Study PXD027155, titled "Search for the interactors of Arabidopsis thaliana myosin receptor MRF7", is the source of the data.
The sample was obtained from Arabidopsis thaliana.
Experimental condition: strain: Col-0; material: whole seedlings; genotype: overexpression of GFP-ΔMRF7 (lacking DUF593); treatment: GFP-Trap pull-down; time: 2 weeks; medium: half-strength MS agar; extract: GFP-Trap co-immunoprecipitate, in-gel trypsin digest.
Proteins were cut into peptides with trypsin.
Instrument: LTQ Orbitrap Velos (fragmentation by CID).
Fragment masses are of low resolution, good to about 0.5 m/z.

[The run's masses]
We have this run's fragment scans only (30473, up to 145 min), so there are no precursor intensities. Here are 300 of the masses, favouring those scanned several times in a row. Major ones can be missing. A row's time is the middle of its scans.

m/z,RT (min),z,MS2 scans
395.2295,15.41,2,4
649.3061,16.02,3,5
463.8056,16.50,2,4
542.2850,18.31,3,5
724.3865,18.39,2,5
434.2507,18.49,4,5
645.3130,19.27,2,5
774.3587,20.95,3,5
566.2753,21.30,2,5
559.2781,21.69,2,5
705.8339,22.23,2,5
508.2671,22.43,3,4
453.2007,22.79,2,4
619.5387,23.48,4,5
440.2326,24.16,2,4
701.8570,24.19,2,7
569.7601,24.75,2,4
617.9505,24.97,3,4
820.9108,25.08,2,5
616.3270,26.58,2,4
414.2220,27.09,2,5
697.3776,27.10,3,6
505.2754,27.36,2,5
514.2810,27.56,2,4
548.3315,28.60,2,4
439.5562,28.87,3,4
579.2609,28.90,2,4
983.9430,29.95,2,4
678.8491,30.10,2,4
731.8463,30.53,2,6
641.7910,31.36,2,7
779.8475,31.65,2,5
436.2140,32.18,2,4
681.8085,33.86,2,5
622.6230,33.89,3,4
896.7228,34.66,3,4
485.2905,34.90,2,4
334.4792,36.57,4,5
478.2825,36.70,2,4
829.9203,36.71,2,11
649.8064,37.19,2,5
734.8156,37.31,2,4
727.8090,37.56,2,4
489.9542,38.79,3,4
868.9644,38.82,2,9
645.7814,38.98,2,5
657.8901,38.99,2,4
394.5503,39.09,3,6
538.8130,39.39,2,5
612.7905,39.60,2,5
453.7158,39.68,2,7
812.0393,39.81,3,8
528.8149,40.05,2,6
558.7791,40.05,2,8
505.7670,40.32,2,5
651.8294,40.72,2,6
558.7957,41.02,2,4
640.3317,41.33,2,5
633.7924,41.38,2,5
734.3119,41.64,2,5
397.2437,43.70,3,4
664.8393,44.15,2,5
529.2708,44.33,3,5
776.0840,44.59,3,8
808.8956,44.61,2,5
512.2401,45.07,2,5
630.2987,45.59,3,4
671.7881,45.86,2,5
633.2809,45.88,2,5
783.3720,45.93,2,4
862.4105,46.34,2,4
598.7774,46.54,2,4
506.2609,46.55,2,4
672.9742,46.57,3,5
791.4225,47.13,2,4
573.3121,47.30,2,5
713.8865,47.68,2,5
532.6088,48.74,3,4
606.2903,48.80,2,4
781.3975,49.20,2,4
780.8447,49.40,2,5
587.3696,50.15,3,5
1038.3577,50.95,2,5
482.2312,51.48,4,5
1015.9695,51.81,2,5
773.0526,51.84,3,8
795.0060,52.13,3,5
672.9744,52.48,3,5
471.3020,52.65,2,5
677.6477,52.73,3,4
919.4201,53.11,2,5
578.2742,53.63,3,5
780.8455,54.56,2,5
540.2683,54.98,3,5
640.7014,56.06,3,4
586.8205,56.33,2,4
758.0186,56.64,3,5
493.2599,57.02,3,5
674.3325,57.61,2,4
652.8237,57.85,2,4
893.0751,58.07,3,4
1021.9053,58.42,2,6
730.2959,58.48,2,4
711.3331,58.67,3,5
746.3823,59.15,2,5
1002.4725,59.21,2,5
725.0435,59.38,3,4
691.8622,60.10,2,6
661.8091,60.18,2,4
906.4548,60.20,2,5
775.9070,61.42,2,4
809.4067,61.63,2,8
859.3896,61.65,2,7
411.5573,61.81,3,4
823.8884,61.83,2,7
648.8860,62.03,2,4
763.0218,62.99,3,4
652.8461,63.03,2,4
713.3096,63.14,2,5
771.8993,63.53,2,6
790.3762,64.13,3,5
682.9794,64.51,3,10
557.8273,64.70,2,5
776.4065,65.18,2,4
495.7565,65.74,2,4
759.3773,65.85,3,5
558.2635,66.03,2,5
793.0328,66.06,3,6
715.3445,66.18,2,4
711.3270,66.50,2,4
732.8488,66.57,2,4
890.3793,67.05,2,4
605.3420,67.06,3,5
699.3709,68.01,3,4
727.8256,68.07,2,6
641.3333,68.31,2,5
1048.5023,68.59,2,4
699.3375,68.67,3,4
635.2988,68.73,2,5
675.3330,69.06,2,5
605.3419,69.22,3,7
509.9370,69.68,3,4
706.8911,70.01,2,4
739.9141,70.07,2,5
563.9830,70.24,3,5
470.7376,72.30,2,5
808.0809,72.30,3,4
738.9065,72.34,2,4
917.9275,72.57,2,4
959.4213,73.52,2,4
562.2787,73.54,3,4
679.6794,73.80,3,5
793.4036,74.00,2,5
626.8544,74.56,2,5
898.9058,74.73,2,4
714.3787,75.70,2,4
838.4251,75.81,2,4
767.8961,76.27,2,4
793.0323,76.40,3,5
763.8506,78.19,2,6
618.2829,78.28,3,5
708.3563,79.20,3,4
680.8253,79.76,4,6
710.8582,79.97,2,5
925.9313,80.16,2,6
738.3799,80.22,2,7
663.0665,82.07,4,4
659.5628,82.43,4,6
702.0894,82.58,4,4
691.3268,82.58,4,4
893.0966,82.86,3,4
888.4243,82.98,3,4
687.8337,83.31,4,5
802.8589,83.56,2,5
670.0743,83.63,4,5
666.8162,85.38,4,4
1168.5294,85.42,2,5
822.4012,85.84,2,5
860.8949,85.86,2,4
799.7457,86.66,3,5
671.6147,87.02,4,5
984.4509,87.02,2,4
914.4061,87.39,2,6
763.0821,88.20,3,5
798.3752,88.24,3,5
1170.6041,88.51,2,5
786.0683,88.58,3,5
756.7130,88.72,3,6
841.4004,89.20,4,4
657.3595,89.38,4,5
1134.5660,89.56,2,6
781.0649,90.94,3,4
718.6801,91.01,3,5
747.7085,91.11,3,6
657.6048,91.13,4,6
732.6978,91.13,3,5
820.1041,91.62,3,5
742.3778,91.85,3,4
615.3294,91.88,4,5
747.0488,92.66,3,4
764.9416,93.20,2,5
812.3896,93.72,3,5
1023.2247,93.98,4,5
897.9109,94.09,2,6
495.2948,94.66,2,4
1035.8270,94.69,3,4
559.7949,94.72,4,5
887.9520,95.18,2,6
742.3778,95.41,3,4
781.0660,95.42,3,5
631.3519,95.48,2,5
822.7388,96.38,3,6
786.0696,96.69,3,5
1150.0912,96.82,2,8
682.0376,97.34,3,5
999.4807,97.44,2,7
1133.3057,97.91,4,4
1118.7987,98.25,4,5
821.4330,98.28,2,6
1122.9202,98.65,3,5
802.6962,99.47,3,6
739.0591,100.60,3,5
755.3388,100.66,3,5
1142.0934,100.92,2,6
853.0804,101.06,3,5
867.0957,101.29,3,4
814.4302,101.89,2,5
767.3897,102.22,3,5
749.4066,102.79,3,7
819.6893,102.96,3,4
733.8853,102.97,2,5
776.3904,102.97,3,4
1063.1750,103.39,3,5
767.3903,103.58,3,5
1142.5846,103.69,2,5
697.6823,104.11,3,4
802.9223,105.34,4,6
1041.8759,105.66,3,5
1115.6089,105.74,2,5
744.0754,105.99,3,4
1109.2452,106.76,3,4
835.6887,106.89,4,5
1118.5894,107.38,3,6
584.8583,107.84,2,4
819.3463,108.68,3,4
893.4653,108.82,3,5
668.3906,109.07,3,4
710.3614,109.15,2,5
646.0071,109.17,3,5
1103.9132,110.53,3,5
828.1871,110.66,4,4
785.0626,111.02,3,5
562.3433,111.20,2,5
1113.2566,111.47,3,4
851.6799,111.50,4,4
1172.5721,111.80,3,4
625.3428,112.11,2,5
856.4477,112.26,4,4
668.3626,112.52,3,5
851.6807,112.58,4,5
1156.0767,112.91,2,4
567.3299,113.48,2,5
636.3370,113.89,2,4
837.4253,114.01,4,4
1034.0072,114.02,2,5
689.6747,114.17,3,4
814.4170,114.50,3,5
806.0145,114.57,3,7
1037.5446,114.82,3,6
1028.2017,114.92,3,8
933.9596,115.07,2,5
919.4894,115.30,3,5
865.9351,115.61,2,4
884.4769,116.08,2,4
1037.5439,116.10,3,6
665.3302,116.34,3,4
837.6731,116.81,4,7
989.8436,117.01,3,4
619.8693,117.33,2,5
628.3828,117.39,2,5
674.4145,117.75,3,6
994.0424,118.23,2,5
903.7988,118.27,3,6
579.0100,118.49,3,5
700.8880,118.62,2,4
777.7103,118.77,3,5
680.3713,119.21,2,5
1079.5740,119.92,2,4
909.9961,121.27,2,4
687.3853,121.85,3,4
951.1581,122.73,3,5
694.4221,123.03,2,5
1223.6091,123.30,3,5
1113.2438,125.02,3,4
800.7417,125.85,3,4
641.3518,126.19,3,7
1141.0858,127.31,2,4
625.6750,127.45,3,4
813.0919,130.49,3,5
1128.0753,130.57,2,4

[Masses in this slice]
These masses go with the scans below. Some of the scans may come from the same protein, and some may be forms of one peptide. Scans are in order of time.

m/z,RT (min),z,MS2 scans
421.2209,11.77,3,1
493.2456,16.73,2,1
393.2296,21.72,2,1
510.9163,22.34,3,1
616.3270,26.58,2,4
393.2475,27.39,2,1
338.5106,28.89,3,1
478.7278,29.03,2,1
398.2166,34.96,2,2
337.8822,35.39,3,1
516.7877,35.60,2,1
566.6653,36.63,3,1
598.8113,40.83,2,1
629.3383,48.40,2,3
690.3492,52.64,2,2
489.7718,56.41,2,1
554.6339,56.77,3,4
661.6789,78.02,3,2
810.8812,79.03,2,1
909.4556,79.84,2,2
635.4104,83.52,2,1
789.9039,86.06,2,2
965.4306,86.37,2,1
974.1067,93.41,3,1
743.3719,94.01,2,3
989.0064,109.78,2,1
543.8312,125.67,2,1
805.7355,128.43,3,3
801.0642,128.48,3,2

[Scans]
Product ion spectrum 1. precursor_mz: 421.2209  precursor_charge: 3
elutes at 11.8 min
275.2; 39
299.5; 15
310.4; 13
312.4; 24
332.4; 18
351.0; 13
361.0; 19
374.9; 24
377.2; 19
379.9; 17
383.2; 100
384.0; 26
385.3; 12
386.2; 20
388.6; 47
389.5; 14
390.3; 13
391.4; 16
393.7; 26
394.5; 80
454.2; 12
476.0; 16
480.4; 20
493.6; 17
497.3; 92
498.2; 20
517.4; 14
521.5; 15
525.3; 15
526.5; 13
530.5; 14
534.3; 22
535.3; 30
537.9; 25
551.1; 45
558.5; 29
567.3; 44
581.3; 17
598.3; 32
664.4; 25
Labelled peaks:
383.2,y3
384.0,y3 isotope
476.0,b8 2+
497.3,y4
498.2,y4 isotope
534.3,b4-NH3
567.3,y9 2+
598.3,y5
664.4,b5
First choice: KFM[Oxidation]QLTNAHR, probability 99%

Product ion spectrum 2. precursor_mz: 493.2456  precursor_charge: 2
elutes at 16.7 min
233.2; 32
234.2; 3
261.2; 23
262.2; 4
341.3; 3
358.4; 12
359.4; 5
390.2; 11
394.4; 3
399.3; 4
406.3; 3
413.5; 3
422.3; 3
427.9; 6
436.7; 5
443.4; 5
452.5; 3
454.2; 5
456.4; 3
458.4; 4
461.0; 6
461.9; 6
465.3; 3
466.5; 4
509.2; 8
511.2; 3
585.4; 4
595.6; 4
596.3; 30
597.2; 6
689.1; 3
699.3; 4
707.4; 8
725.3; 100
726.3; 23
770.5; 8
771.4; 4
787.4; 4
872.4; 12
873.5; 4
Labelled peaks:
233.2,a2
261.2,b2
390.2,b3
422.3,y4
436.7,y8 2+
509.2,y5
596.3,y6
597.2,y6 isotope
707.4,y7-H2O
725.3,y7
726.3,y7 isotope
872.4,y8
873.5,y8 isotope
First choice: LFESSTSSK, probability 99%

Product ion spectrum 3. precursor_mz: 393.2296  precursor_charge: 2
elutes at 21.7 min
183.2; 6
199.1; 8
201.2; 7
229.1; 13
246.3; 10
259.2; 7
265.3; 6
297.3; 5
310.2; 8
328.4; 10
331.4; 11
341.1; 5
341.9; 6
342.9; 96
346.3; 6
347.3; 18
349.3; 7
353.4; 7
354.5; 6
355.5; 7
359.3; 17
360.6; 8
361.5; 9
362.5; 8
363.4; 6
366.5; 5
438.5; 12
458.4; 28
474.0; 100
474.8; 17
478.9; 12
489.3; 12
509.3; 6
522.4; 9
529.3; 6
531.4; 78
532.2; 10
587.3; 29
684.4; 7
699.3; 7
Labelled peaks:
199.1,b2
229.1,y2-NH3
246.3,y2
310.2,b3-H2O
328.4,b3
342.9,y6 2+
359.3,y3
458.4,y4
522.4,b5-H2O
587.3,y5
684.4,y6
First choice: TPEVLAR, probability 99%

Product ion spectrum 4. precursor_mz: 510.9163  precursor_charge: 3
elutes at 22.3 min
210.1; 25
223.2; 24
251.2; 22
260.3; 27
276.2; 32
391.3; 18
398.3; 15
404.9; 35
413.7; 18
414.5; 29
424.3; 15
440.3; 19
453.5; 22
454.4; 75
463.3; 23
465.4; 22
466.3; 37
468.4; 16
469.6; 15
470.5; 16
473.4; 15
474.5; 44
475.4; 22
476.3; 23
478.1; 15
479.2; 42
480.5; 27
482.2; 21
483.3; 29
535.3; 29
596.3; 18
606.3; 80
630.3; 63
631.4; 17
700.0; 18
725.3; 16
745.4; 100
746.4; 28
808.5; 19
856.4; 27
Labelled peaks:
404.9,b8-H2O 2+
413.7,b8 2+
454.4,b9-H2O 2+
463.3,b9 2+
468.4,y8 2+
479.2,b5-H2O
535.3,y4
596.3,b6
606.3,y5
725.3,b7
First choice: HTGNSVETVANVM[Oxidation]R, probability 65%

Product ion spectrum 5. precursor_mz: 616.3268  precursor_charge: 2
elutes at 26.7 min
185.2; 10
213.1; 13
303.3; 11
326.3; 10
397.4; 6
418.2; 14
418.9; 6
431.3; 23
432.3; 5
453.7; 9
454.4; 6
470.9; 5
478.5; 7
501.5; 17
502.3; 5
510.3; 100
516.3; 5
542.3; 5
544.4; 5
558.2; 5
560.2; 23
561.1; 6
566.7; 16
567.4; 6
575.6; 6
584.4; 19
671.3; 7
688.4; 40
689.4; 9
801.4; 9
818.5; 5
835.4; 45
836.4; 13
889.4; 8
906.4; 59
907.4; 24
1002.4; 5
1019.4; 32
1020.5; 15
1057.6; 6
Labelled peaks:
185.2,a2
213.1,b2
303.3,y2
326.3,b3
397.4,b4
418.2,y6 2+
431.3,y3
432.3,y3 isotope
453.7,y7 2+
510.3,y8 2+
516.3,a5
542.3,y4-H2O
544.4,b5
560.2,y4
561.1,y4 isotope
566.7,y9 2+
671.3,y5-NH3
688.4,y5
689.4,y5 isotope
801.4,b7
818.5,y6-NH3
835.4,y6
836.4,y6 isotope
889.4,y7-NH3
906.4,y7
907.4,y7 isotope
1002.4,y8-NH3
1019.4,y8
1020.5,y8 isotope
1057.6,b9
First choice: VLLAM[Oxidation]QEQQR, probability 99%

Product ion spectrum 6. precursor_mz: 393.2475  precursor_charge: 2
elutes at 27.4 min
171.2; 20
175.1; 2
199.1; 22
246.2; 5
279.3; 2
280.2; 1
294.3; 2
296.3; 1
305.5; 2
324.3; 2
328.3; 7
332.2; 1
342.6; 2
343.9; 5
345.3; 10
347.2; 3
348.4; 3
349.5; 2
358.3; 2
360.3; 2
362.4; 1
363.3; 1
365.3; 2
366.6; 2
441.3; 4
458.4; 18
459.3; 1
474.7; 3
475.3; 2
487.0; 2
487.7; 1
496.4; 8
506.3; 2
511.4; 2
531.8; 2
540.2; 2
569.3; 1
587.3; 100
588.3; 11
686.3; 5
Labelled peaks:
171.2,a2
199.1,b2
246.2,y2
343.9,y6 2+
345.3,y3
458.4,y4
459.3,y4 isotope
540.2,b5
587.3,y5
588.3,y5 isotope
686.3,y6
First choice: VVEIVAR, probability 99%

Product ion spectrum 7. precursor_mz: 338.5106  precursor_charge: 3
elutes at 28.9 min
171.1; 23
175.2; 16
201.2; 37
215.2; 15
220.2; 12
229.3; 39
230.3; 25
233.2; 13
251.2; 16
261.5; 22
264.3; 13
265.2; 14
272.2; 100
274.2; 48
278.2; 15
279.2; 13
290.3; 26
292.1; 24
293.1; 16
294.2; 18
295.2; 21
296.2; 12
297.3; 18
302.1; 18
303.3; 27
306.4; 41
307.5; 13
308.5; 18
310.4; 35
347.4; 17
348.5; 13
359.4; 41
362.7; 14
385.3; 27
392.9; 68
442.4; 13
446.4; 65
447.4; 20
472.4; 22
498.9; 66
Labelled peaks:
175.2,y1
272.2,y2
385.3,y3
392.9,y6 2+
First choice: QTFDHIPR, probability 98%

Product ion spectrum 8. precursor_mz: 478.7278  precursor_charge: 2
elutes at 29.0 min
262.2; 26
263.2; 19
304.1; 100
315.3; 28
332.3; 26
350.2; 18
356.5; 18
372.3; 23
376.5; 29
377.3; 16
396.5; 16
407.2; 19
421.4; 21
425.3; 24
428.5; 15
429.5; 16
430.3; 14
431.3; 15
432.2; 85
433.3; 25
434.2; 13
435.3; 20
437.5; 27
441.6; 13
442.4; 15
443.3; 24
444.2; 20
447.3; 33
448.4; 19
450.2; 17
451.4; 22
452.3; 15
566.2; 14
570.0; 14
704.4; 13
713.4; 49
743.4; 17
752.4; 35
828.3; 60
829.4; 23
Labelled peaks:
262.2,y2
425.3,y3
450.2,y7 2+
752.4,y6
First choice: GFNNVYDK, probability 85% or KDFEFDR, probability 10%

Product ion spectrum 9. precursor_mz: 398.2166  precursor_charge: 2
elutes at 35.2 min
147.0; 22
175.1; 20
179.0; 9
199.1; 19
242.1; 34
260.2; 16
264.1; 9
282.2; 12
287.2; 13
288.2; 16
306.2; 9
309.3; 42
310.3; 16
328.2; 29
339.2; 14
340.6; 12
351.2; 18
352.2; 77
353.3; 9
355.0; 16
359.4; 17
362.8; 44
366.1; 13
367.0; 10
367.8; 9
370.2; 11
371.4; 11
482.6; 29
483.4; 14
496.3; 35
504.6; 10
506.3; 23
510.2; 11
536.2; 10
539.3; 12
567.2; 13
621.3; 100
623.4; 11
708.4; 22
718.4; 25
Labelled peaks:
147.0,a2 or y1
175.1,b2
260.2,y2
359.4,y3
506.3,y4
536.2,b5
621.3,y5
708.4,y6
First choice: SSDFVIK, probability 99%

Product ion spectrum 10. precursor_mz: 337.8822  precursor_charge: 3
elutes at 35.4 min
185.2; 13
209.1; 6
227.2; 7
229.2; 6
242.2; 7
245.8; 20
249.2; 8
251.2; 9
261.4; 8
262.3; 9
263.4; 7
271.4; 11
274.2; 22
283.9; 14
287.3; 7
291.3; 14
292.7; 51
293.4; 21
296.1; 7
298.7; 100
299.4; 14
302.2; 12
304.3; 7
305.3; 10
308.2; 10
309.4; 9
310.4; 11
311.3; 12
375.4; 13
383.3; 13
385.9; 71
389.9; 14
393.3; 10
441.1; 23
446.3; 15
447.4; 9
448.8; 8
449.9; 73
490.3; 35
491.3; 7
Labelled peaks:
242.2,b2
262.3,y2
283.9,b5 2+
385.9,y7 2+
446.3,y4
449.9,y8 2+
First choice: LKVPQALSR, probability 95%

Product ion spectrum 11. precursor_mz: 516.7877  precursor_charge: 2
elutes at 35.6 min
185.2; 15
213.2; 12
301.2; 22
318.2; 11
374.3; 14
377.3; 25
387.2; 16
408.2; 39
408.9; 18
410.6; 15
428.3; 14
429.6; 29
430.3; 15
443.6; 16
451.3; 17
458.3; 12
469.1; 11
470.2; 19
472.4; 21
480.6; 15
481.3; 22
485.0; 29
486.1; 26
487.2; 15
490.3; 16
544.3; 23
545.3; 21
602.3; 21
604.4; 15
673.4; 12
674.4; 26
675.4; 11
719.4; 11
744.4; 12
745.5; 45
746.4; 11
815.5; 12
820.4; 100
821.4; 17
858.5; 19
Labelled peaks:
185.2,a2
213.2,b2
377.3,y3
472.4,y4-H2O
490.3,y4
604.4,y5
719.4,y6
820.4,y7
821.4,y7 isotope
858.5,b8
First choice: LVTDNITTR, probability 99%

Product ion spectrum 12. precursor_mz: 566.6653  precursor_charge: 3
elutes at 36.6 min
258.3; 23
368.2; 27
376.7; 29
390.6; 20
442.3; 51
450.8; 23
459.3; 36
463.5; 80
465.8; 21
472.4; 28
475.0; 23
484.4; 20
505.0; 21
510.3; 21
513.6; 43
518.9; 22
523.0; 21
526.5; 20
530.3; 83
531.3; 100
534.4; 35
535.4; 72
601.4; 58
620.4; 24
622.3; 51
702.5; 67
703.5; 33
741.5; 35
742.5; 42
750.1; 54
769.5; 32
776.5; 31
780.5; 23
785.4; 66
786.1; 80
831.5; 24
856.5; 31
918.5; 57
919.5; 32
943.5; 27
Labelled peaks:
390.6,b11 3+ or b7 2+
450.8,y9-H2O 2+
459.3,y4
530.3,y5
601.4,y6
620.4,b12 2+ or y12-H2O 2+
702.5,y7
703.5,y7 isotope
750.1,y14 2+
776.5,b15 2+
780.5,b7
785.4,y15 2+
831.5,y8
918.5,y9
919.5,y9 isotope
First choice: KALKEPISETAALAQK, probability 99%

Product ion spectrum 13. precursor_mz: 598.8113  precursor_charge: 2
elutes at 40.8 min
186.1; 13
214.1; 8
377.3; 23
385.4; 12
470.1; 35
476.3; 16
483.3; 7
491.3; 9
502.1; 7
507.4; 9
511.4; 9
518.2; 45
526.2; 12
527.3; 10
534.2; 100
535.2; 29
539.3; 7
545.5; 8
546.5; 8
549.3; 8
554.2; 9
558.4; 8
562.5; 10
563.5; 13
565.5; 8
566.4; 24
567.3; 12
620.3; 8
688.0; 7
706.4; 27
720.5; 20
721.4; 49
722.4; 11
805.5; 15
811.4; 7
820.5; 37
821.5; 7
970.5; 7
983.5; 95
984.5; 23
Labelled peaks:
186.1,a2
214.1,b2
377.3,b3
476.3,b4
483.3,y9-H2O 2+
491.3,y5
549.3,a5
620.3,y6
706.4,b6
721.4,y7
722.4,y7 isotope
820.5,y8
821.5,y8 isotope
983.5,y9
984.5,y9 isotope
First choice: NVYVTESGSLK, probability 99%

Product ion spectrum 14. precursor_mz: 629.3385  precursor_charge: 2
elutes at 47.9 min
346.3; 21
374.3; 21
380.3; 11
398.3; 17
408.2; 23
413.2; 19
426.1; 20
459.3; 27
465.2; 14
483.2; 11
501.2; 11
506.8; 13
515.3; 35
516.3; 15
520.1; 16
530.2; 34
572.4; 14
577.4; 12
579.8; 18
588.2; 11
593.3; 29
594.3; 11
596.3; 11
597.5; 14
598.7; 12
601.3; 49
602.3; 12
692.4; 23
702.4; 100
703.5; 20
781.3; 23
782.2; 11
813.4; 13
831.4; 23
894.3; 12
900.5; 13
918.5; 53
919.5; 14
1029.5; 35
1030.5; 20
Compared with scan 12, this peptide measures about 440.31 Da lighter. Recurring here: that scan's y4, y5, y6, y7, y8 and y9.
Labelled peaks:
346.3,y3
459.3,y4
530.2,y5
601.3,y6
602.3,y6 isotope
702.4,y7
703.5,y7 isotope
781.3,b8-H2O
782.2,b8-H2O isotope
813.4,y8-H2O
831.4,y8
900.5,y9-H2O
918.5,y9
919.5,y9 isotope
First choice: EPISETAALAQK, probability 99%

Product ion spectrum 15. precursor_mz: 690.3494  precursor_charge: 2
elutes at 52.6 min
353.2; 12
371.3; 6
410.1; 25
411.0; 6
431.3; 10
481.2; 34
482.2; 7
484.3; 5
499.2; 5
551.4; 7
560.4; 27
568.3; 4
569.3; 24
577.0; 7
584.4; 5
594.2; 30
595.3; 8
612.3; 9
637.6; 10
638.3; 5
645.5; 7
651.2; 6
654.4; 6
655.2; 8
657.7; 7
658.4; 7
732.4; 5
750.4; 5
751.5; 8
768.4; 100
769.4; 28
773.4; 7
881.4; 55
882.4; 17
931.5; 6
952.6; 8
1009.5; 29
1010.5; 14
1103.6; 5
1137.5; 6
Labelled peaks:
353.2,b3-H2O
410.1,b4-H2O
411.0,b4-H2O isotope
431.3,y3
481.2,b5-H2O
499.2,b5
560.4,y10-H2O 2+
569.3,y10 2+
584.4,a6
594.2,y4
612.3,b6
750.4,y6-H2O
768.4,y6
881.4,y7
882.4,y7 isotope
931.5,b9-H2O
952.6,y8
1009.5,y9
1010.5,y9 isotope
1137.5,y10
First choice: ELQGALSSYQQR, probability 99%

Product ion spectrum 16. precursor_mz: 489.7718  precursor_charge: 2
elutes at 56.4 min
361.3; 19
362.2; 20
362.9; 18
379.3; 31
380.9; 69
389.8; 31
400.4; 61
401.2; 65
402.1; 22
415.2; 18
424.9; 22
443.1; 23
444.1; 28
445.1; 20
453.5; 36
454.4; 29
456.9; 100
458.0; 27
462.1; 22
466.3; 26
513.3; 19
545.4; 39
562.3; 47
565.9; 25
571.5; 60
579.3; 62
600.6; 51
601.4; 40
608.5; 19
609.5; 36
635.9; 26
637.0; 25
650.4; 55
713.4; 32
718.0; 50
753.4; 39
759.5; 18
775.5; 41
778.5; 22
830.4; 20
Labelled peaks:
361.3,y3-H2O
362.2,y3-NH3
379.3,y3
389.8,y7 2+
466.3,y4
513.3,b5
579.3,y5
650.4,y6
778.5,y7
First choice: LSQALSFGR, probability 99%

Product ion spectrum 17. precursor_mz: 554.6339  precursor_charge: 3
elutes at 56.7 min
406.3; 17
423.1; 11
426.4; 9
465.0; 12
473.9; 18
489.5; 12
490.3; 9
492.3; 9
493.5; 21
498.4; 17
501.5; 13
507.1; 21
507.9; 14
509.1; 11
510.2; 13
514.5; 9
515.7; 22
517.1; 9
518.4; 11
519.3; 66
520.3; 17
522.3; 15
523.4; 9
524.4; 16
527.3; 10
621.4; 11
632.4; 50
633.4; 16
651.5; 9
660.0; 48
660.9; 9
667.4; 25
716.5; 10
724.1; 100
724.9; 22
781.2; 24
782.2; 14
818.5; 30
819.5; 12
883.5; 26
Labelled peaks:
406.3,y4
473.9,y8 2+
515.7,b8 2+
519.3,y5
520.3,y5 isotope
632.4,y6
633.4,y6 isotope
660.0,y11 2+
716.5,b6
724.1,y12 2+
781.2,y13 2+
818.5,y7
819.5,y7 isotope
First choice: TNKPQFQE[Carbamidomethyl]IIASTK, probability 90%

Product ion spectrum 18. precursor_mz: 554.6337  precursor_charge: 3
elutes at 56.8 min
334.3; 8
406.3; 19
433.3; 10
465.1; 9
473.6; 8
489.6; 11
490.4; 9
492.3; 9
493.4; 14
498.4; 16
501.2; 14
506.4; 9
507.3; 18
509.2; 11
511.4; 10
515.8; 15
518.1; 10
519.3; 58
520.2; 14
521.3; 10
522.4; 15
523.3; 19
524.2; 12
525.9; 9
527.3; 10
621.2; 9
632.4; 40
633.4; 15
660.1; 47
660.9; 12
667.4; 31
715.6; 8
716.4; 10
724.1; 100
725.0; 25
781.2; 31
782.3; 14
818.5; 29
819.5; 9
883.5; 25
Same precursor as scan 17 and at about the same time. The peaks in common include that scan's y4, y5, y6, y7, y8 2+, y11 2+, y12 2+ and y13 2+.
Labelled peaks:
406.3,y4
473.6,y8 2+
515.8,b8 2+
519.3,y5
520.2,y5 isotope
632.4,y6
633.4,y6 isotope
660.1,y11 2+
716.4,b6
724.1,y12 2+
781.2,y13 2+
818.5,y7
819.5,y7 isotope
First choice: TNKPQFQE[Carbamidomethyl]IIASTK, probability 90%

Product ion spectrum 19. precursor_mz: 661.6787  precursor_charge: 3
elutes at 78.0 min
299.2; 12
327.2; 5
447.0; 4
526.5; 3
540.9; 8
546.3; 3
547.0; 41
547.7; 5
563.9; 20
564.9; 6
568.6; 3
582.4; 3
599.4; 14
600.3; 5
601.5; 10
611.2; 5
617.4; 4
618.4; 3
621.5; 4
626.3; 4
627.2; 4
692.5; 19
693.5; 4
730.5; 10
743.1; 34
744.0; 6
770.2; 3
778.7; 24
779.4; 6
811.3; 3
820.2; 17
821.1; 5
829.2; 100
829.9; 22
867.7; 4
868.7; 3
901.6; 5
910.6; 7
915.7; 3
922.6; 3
Labelled peaks:
299.2,a2
327.2,b2
582.4,b5-H2O
599.4,y11 2+
601.5,y17-H2O 3+
692.5,y13 2+
730.5,y6
743.1,y14 2+
778.7,y15 2+
820.2,y16-H2O 2+
829.2,y16 2+
915.7,y8
First choice: YYTATSVAPNGKPPEFLK, probability 99%

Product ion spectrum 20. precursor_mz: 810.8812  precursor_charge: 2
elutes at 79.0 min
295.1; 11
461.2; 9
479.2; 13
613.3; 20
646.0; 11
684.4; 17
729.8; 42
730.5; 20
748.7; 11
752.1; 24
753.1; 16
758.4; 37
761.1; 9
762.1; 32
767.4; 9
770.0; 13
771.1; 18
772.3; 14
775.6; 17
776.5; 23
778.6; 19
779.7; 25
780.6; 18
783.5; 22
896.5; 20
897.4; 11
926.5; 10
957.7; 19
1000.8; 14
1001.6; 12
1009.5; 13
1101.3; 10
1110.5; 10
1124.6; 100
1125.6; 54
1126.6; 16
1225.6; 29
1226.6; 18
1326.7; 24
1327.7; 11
Labelled peaks:
295.1,b2
479.2,b4-H2O
613.3,y5
684.4,y6
926.5,y8
1009.5,y9-H2O
1124.6,y10
1125.6,y10 isotope
1225.6,y11
1226.6,y11 isotope
1326.7,y12
1327.7,y12 isotope
First choice: M[Oxidation]FTTPTLEASYSTR, probability 90%

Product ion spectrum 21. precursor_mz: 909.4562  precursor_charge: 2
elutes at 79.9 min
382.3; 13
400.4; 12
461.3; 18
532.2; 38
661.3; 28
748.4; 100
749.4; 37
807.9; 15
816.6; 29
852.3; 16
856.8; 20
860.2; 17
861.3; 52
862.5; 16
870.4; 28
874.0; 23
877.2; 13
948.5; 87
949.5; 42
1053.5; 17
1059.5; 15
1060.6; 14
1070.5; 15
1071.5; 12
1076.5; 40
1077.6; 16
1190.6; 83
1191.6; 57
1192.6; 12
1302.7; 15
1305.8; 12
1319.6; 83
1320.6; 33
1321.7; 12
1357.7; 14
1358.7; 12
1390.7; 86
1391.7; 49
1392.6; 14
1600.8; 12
Labelled peaks: none
First choice: unidentified

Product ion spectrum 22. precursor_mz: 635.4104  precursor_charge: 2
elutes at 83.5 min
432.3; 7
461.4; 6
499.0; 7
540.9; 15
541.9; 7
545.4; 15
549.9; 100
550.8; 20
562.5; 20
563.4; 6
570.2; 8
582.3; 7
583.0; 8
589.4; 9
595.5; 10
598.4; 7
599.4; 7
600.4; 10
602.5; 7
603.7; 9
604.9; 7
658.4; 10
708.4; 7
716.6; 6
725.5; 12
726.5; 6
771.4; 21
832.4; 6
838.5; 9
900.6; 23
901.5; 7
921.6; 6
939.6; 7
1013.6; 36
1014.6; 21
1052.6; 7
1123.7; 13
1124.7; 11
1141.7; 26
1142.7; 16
Labelled peaks:
432.3,y4
545.4,y5
562.5,b10 2+ or y10-H2O 2+
658.4,y6
708.4,b6-NH3
725.5,b6
726.5,b6 isotope
771.4,y7
838.5,b7
900.6,y8
901.5,y8 isotope
921.6,b8-H2O
939.6,b8
1013.6,y9
1014.6,y9 isotope
1052.6,b9
1123.7,b10
1141.7,y10
1142.7,y10 isotope
First choice: KQLELILTIAK, probability 99%

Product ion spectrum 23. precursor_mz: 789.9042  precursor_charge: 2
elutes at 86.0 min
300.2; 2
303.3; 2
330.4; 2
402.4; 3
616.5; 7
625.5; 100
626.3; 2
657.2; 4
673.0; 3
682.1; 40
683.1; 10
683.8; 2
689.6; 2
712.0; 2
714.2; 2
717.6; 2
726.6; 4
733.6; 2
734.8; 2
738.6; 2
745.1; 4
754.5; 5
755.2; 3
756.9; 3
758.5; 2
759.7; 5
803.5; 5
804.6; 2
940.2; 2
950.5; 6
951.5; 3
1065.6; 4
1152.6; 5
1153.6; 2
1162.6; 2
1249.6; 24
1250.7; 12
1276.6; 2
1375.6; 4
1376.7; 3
Labelled peaks:
303.3,y3
330.4,b3
402.4,y4
625.5,y12 2+
673.0,y13-H2O 2+
682.1,y13 2+
689.6,y7
803.5,y8
804.6,y8 isotope
950.5,y9
951.5,y9 isotope
1065.6,y10
1152.6,y11
1153.6,y11 isotope
1249.6,y12
1250.7,y12 isotope
1276.6,b12
1375.6,b13
1376.7,b13 isotope
First choice: SELPSDFNTSVVVGK, probability 99%

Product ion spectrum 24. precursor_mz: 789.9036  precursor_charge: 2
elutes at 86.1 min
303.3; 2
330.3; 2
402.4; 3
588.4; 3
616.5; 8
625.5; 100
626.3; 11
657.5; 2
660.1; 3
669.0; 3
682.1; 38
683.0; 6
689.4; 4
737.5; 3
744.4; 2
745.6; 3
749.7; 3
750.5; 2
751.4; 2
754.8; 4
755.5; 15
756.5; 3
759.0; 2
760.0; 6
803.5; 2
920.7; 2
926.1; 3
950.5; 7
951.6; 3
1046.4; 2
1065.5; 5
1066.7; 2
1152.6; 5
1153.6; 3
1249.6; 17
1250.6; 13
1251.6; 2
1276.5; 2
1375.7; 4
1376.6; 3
The same precursor as scan 23 and at about the same time. The peaks in common include that scan's y7, y8, y9, y10, y11, y12, y12 2+ and y13 2+.
Labelled peaks:
303.3,y3
588.4,y6
616.5,y12-H2O 2+
625.5,y12 2+
682.1,y13 2+
689.4,y7
803.5,y8
950.5,y9
951.6,y9 isotope
1065.5,y10
1066.7,y10 isotope
1152.6,y11
1153.6,y11 isotope
1249.6,y12
1250.6,y12 isotope
1276.5,b12
1375.7,b13
1376.6,b13 isotope
First choice: SELPSDFNTSVVVGK, probability 99%

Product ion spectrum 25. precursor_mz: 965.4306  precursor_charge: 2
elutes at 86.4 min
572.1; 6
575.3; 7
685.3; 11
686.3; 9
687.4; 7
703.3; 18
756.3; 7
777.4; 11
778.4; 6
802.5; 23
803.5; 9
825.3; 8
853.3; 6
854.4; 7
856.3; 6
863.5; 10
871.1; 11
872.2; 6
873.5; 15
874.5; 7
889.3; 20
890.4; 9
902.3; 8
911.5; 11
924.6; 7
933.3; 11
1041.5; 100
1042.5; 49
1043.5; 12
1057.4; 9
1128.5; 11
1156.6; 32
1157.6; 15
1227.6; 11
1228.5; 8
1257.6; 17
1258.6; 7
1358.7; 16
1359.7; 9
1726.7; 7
Labelled peaks:
572.1,b5
575.3,y5
685.3,y6-H2O
703.3,y6
756.3,b7-H2O
802.5,y7
803.5,y7 isotope
873.5,y8
874.5,y8 isotope
889.3,b8
890.4,b8 isotope
1041.5,y10
1042.5,y10 isotope
1057.4,b10
1128.5,b11
1156.6,y11
1157.6,y11 isotope
1227.6,b12
1228.5,b12 isotope
1257.6,y12
1258.6,y12 isotope
1358.7,y13
1359.7,y13 isotope
1726.7,b16
First choice: GM[Dioxidation]FGM[Oxidation]TTDPAAVQELEGK, probability 85%

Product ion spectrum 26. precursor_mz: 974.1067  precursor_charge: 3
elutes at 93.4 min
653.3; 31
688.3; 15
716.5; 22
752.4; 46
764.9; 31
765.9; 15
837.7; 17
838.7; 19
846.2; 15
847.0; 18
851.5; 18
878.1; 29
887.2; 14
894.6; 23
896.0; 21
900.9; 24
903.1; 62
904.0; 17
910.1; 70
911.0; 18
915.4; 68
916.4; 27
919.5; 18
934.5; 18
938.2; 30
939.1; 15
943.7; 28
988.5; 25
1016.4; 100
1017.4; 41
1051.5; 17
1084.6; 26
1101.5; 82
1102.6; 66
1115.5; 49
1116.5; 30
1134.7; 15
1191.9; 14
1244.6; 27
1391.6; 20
Labelled peaks:
653.3,y5
716.5,b6
752.4,y6
764.9,b15 2+
838.7,b16 2+
900.9,y16-H2O 2+
903.1,b17 2+
910.1,y16 2+
915.4,y7
916.4,y7 isotope
943.7,b18-H2O 2+
1016.4,y8
1017.4,y8 isotope
1084.6,b20 2+
1101.5,b10
1115.5,y9
1116.5,y9 isotope
1191.9,b22 2+
1244.6,y10
1391.6,y11
First choice: LPDSFRPSSNPGTGDFEVTYVDDTM[Oxidation]R selected as M+1, probability 85%

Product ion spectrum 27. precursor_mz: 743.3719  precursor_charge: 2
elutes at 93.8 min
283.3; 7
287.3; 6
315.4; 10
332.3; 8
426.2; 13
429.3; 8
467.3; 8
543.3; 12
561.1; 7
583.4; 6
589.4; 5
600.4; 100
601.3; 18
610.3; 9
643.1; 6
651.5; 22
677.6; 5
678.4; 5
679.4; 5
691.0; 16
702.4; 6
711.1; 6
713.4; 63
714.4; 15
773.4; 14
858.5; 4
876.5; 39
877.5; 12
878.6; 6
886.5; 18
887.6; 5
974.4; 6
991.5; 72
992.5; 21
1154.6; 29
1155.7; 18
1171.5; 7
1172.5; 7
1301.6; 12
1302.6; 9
Labelled peaks:
315.4,y3
332.3,b3
429.3,y4
467.3,a4
543.3,y5
583.4,y6-NH3
600.4,y6
601.3,y6 isotope
610.3,b5
651.5,y11 2+
713.4,y7
714.4,y7 isotope
773.4,b6
876.5,y8
877.5,y8 isotope
886.5,b7
887.6,b7 isotope
974.4,y9-NH3
991.5,y9
992.5,y9 isotope
1154.6,y10
1155.7,y10 isotope
1171.5,b10
1301.6,y11
1302.6,y11 isotope
First choice: LAFYDYIGNNPAK, probability 99%

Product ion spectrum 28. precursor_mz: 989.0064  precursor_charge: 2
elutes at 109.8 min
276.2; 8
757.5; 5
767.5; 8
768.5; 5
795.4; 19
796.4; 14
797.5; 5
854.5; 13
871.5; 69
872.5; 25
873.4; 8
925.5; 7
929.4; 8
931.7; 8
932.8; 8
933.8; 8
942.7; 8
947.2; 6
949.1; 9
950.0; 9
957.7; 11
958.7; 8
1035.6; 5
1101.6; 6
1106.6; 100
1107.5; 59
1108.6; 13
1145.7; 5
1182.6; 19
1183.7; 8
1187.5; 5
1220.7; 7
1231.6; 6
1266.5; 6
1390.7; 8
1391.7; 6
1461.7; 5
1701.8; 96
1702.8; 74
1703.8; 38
Labelled peaks: none
First choice: no reliable match

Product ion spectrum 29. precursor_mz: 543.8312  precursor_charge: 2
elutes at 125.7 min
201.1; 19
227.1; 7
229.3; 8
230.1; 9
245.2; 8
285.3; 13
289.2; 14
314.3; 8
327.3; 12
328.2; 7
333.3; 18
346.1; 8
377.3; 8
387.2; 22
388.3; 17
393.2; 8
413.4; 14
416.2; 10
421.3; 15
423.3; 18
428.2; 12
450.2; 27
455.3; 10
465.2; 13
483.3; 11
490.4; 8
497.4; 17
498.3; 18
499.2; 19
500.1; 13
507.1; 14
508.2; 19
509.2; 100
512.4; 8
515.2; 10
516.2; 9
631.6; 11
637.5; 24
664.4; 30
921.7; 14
Labelled peaks:
227.1,b2
393.2,y3
423.3,b4
450.2,y4
637.5,b6
664.4,y6
921.7,b9
First choice: LIPVTLGQVF, probability 98%

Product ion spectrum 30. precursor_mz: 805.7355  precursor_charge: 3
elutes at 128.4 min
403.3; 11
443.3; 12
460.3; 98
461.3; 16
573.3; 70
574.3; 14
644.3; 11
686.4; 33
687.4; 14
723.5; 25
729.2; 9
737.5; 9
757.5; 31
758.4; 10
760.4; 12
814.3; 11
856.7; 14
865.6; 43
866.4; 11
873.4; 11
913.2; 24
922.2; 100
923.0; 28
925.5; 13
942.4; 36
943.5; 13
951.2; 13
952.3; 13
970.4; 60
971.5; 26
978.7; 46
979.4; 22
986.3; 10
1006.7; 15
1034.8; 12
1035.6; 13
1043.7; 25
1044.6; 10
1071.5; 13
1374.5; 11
Labelled peaks:
403.3,y3
443.3,y4-NH3
460.3,y4
461.3,y4 isotope
573.3,y5
574.3,y5 isotope
644.3,b6
686.4,y6
687.4,y6 isotope
723.5,y12 2+
737.5,b13 2+
757.5,b7
758.4,b7 isotope
814.3,y7
865.6,b15 2+
913.2,b16-H2O 2+
922.2,b16 2+
925.5,y8-NH3
942.4,y8
943.5,y8 isotope
951.2,y16 2+
970.4,b9
971.5,b9 isotope
978.7,b17 2+
1043.7,y18 2+
1071.5,b10
1374.5,b12
First choice: DTLGQEINVTC[Propionamide]EVQQLLGNNR, probability 70%

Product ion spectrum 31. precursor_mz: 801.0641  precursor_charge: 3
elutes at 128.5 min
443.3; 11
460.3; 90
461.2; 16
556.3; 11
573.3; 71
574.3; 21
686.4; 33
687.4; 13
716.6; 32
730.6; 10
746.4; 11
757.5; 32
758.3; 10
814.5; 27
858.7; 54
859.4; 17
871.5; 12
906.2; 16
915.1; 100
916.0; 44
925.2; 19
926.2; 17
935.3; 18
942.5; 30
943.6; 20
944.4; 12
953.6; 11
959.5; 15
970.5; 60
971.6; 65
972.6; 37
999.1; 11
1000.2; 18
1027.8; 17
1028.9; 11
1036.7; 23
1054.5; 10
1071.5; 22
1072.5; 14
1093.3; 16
Labelled peaks:
460.3,y4
461.2,y4 isotope
556.3,y5-NH3
573.3,y5
574.3,y5 isotope
686.4,y6
687.4,y6 isotope
716.6,y12 2+
730.6,b13 2+
757.5,b7
758.3,b7 isotope
814.5,y7
858.7,b15 2+
871.5,b8
915.1,b16 2+
942.5,y8
943.6,y8 isotope
970.5,b9
971.6,b17 2+
999.1,y17-H2O 2+
1000.2,b18 2+
1036.7,y18 2+
1071.5,b10
1072.5,b10 isotope
1093.3,y19 2+
First choice: DTLGQEINVTC[Carbamidomethyl]EVQQLLGNNR, probability 99%

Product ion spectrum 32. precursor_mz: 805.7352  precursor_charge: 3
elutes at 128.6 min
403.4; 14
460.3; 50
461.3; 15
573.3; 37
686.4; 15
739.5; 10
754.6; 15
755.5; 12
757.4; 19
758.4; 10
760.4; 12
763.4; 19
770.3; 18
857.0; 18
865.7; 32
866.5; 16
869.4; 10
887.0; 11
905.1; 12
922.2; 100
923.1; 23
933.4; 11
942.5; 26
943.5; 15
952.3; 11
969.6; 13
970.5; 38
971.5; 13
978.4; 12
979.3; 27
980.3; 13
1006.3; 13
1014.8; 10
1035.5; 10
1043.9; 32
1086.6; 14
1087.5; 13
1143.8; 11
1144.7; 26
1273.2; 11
Labelled peaks:
403.4,y3
460.3,y4
461.3,y4 isotope
573.3,y5
686.4,y6
739.5,b7-H2O
757.4,b7
758.4,b7 isotope
865.7,b15 2+
922.2,b16 2+
942.5,y8
943.5,y8 isotope
969.6,b17-H2O 2+
970.5,b9
971.5,b9 isotope
1043.9,y18 2+
First choice: DTLGQEINVTC[Carbamidomethyl]E[Methyl]VQQLLGNNR, probability 40%

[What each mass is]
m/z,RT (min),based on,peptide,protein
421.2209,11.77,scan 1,KFM[Oxidation]QLTNAHR,At5g13450
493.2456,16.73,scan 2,LFESSTSSK,Transmembrane protein (A0A654GEA5)
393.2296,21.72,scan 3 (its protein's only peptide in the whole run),TPEVLAR,hypothetical protein (A0A7G2FCZ8) (rests on one peptide)
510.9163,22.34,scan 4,HTGNSVETVANVM[Oxidation]R (uncertain),"CLPR3, if the peptide is right"
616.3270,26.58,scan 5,VLLAM[Oxidation]QEQQR,Transmembrane protein (A0A654GEA5)
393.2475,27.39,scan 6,VVEIVAR,At2g34460
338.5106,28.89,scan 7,QTFDHIPR,RABA4A
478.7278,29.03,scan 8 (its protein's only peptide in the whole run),GFNNVYDK,hypothetical protein (A0A7G2EVQ0) (rests on one peptide)
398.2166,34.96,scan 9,SSDFVIK,CYTB5-D
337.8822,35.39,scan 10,LKVPQALSR,NHD1
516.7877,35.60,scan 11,LVTDNITTR,NHD1
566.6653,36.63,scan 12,KALKEPISETAALAQK,Transmembrane protein (A0A654GEA5)
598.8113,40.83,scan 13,NVYVTESGSLK,Protein kinase domain-containing protein (A0A654EHM5)
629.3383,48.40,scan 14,EPISETAALAQK,Transmembrane protein (A0A654GEA5)
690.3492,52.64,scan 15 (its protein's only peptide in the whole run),ELQGALSSYQQR,CML50 (rests on one peptide)
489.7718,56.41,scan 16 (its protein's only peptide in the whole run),LSQALSFGR,RING-type E3 ubiquitin transferase (F4IEK8) (rests on one peptide)
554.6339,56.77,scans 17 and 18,TNKPQFQE[Carbamidomethyl]IIASTK,atpA
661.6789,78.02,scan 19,YYTATSVAPNGKPPEFLK,Uncharacterized protein (A0A178W1E8)
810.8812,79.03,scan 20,M[Oxidation]FTTPTLEASYSTR,CYP706A1
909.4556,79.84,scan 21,unlabelled,-
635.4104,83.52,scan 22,KQLELILTIAK,Transmembrane protein (A0A654GEA5)
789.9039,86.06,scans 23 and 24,SELPSDFNTSVVVGK,Uncharacterized protein (A0A178W1E8)
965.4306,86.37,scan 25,GM[Dioxidation]FGM[Oxidation]TTDPAAVQELEGK,GSTF8
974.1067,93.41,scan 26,LPDSFRPSSNPGTGDFEVTYVDDTM[Oxidation]R selected as M+1,PAP6
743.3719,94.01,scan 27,LAFYDYIGNNPAK,psbB
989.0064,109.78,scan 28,unlabelled,-
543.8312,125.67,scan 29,LIPVTLGQVF,PAP6
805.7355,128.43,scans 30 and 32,DTLGQEINVTC[Propionamide]EVQQLLGNNR (uncertain),"atpB, if the peptide is right"
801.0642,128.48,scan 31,DTLGQEINVTC[Carbamidomethyl]EVQQLLGNNR,atpB

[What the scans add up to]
- Scans 2, 5, 12, 14 and 22: 5 peptides of Transmembrane protein (At5g65250, A0A654GEA5). These scans cover residues 205-220, 245-265 and 269-277 of its 300 residues.
- Scans 10 and 11: 2 peptides of Sodium/proton antiporter 1 (NHD1, Q9LT68). These scans cover residues 225-233 and 413-421 of its 576 residues.
- Scans 19, 23 and 24: 2 peptides of Uncharacterized protein (AXX17_At1g13940, A0A178W1E8). These scans cover residues 154-171 and 200-214 of its 381 residues.
- Scans 26 and 29: 2 peptides of Plastid-lipid-associated protein 6, chloroplastic (PAP6, Q9LW57). These scans cover residues 164-173 and 244-269 of its 284 residues.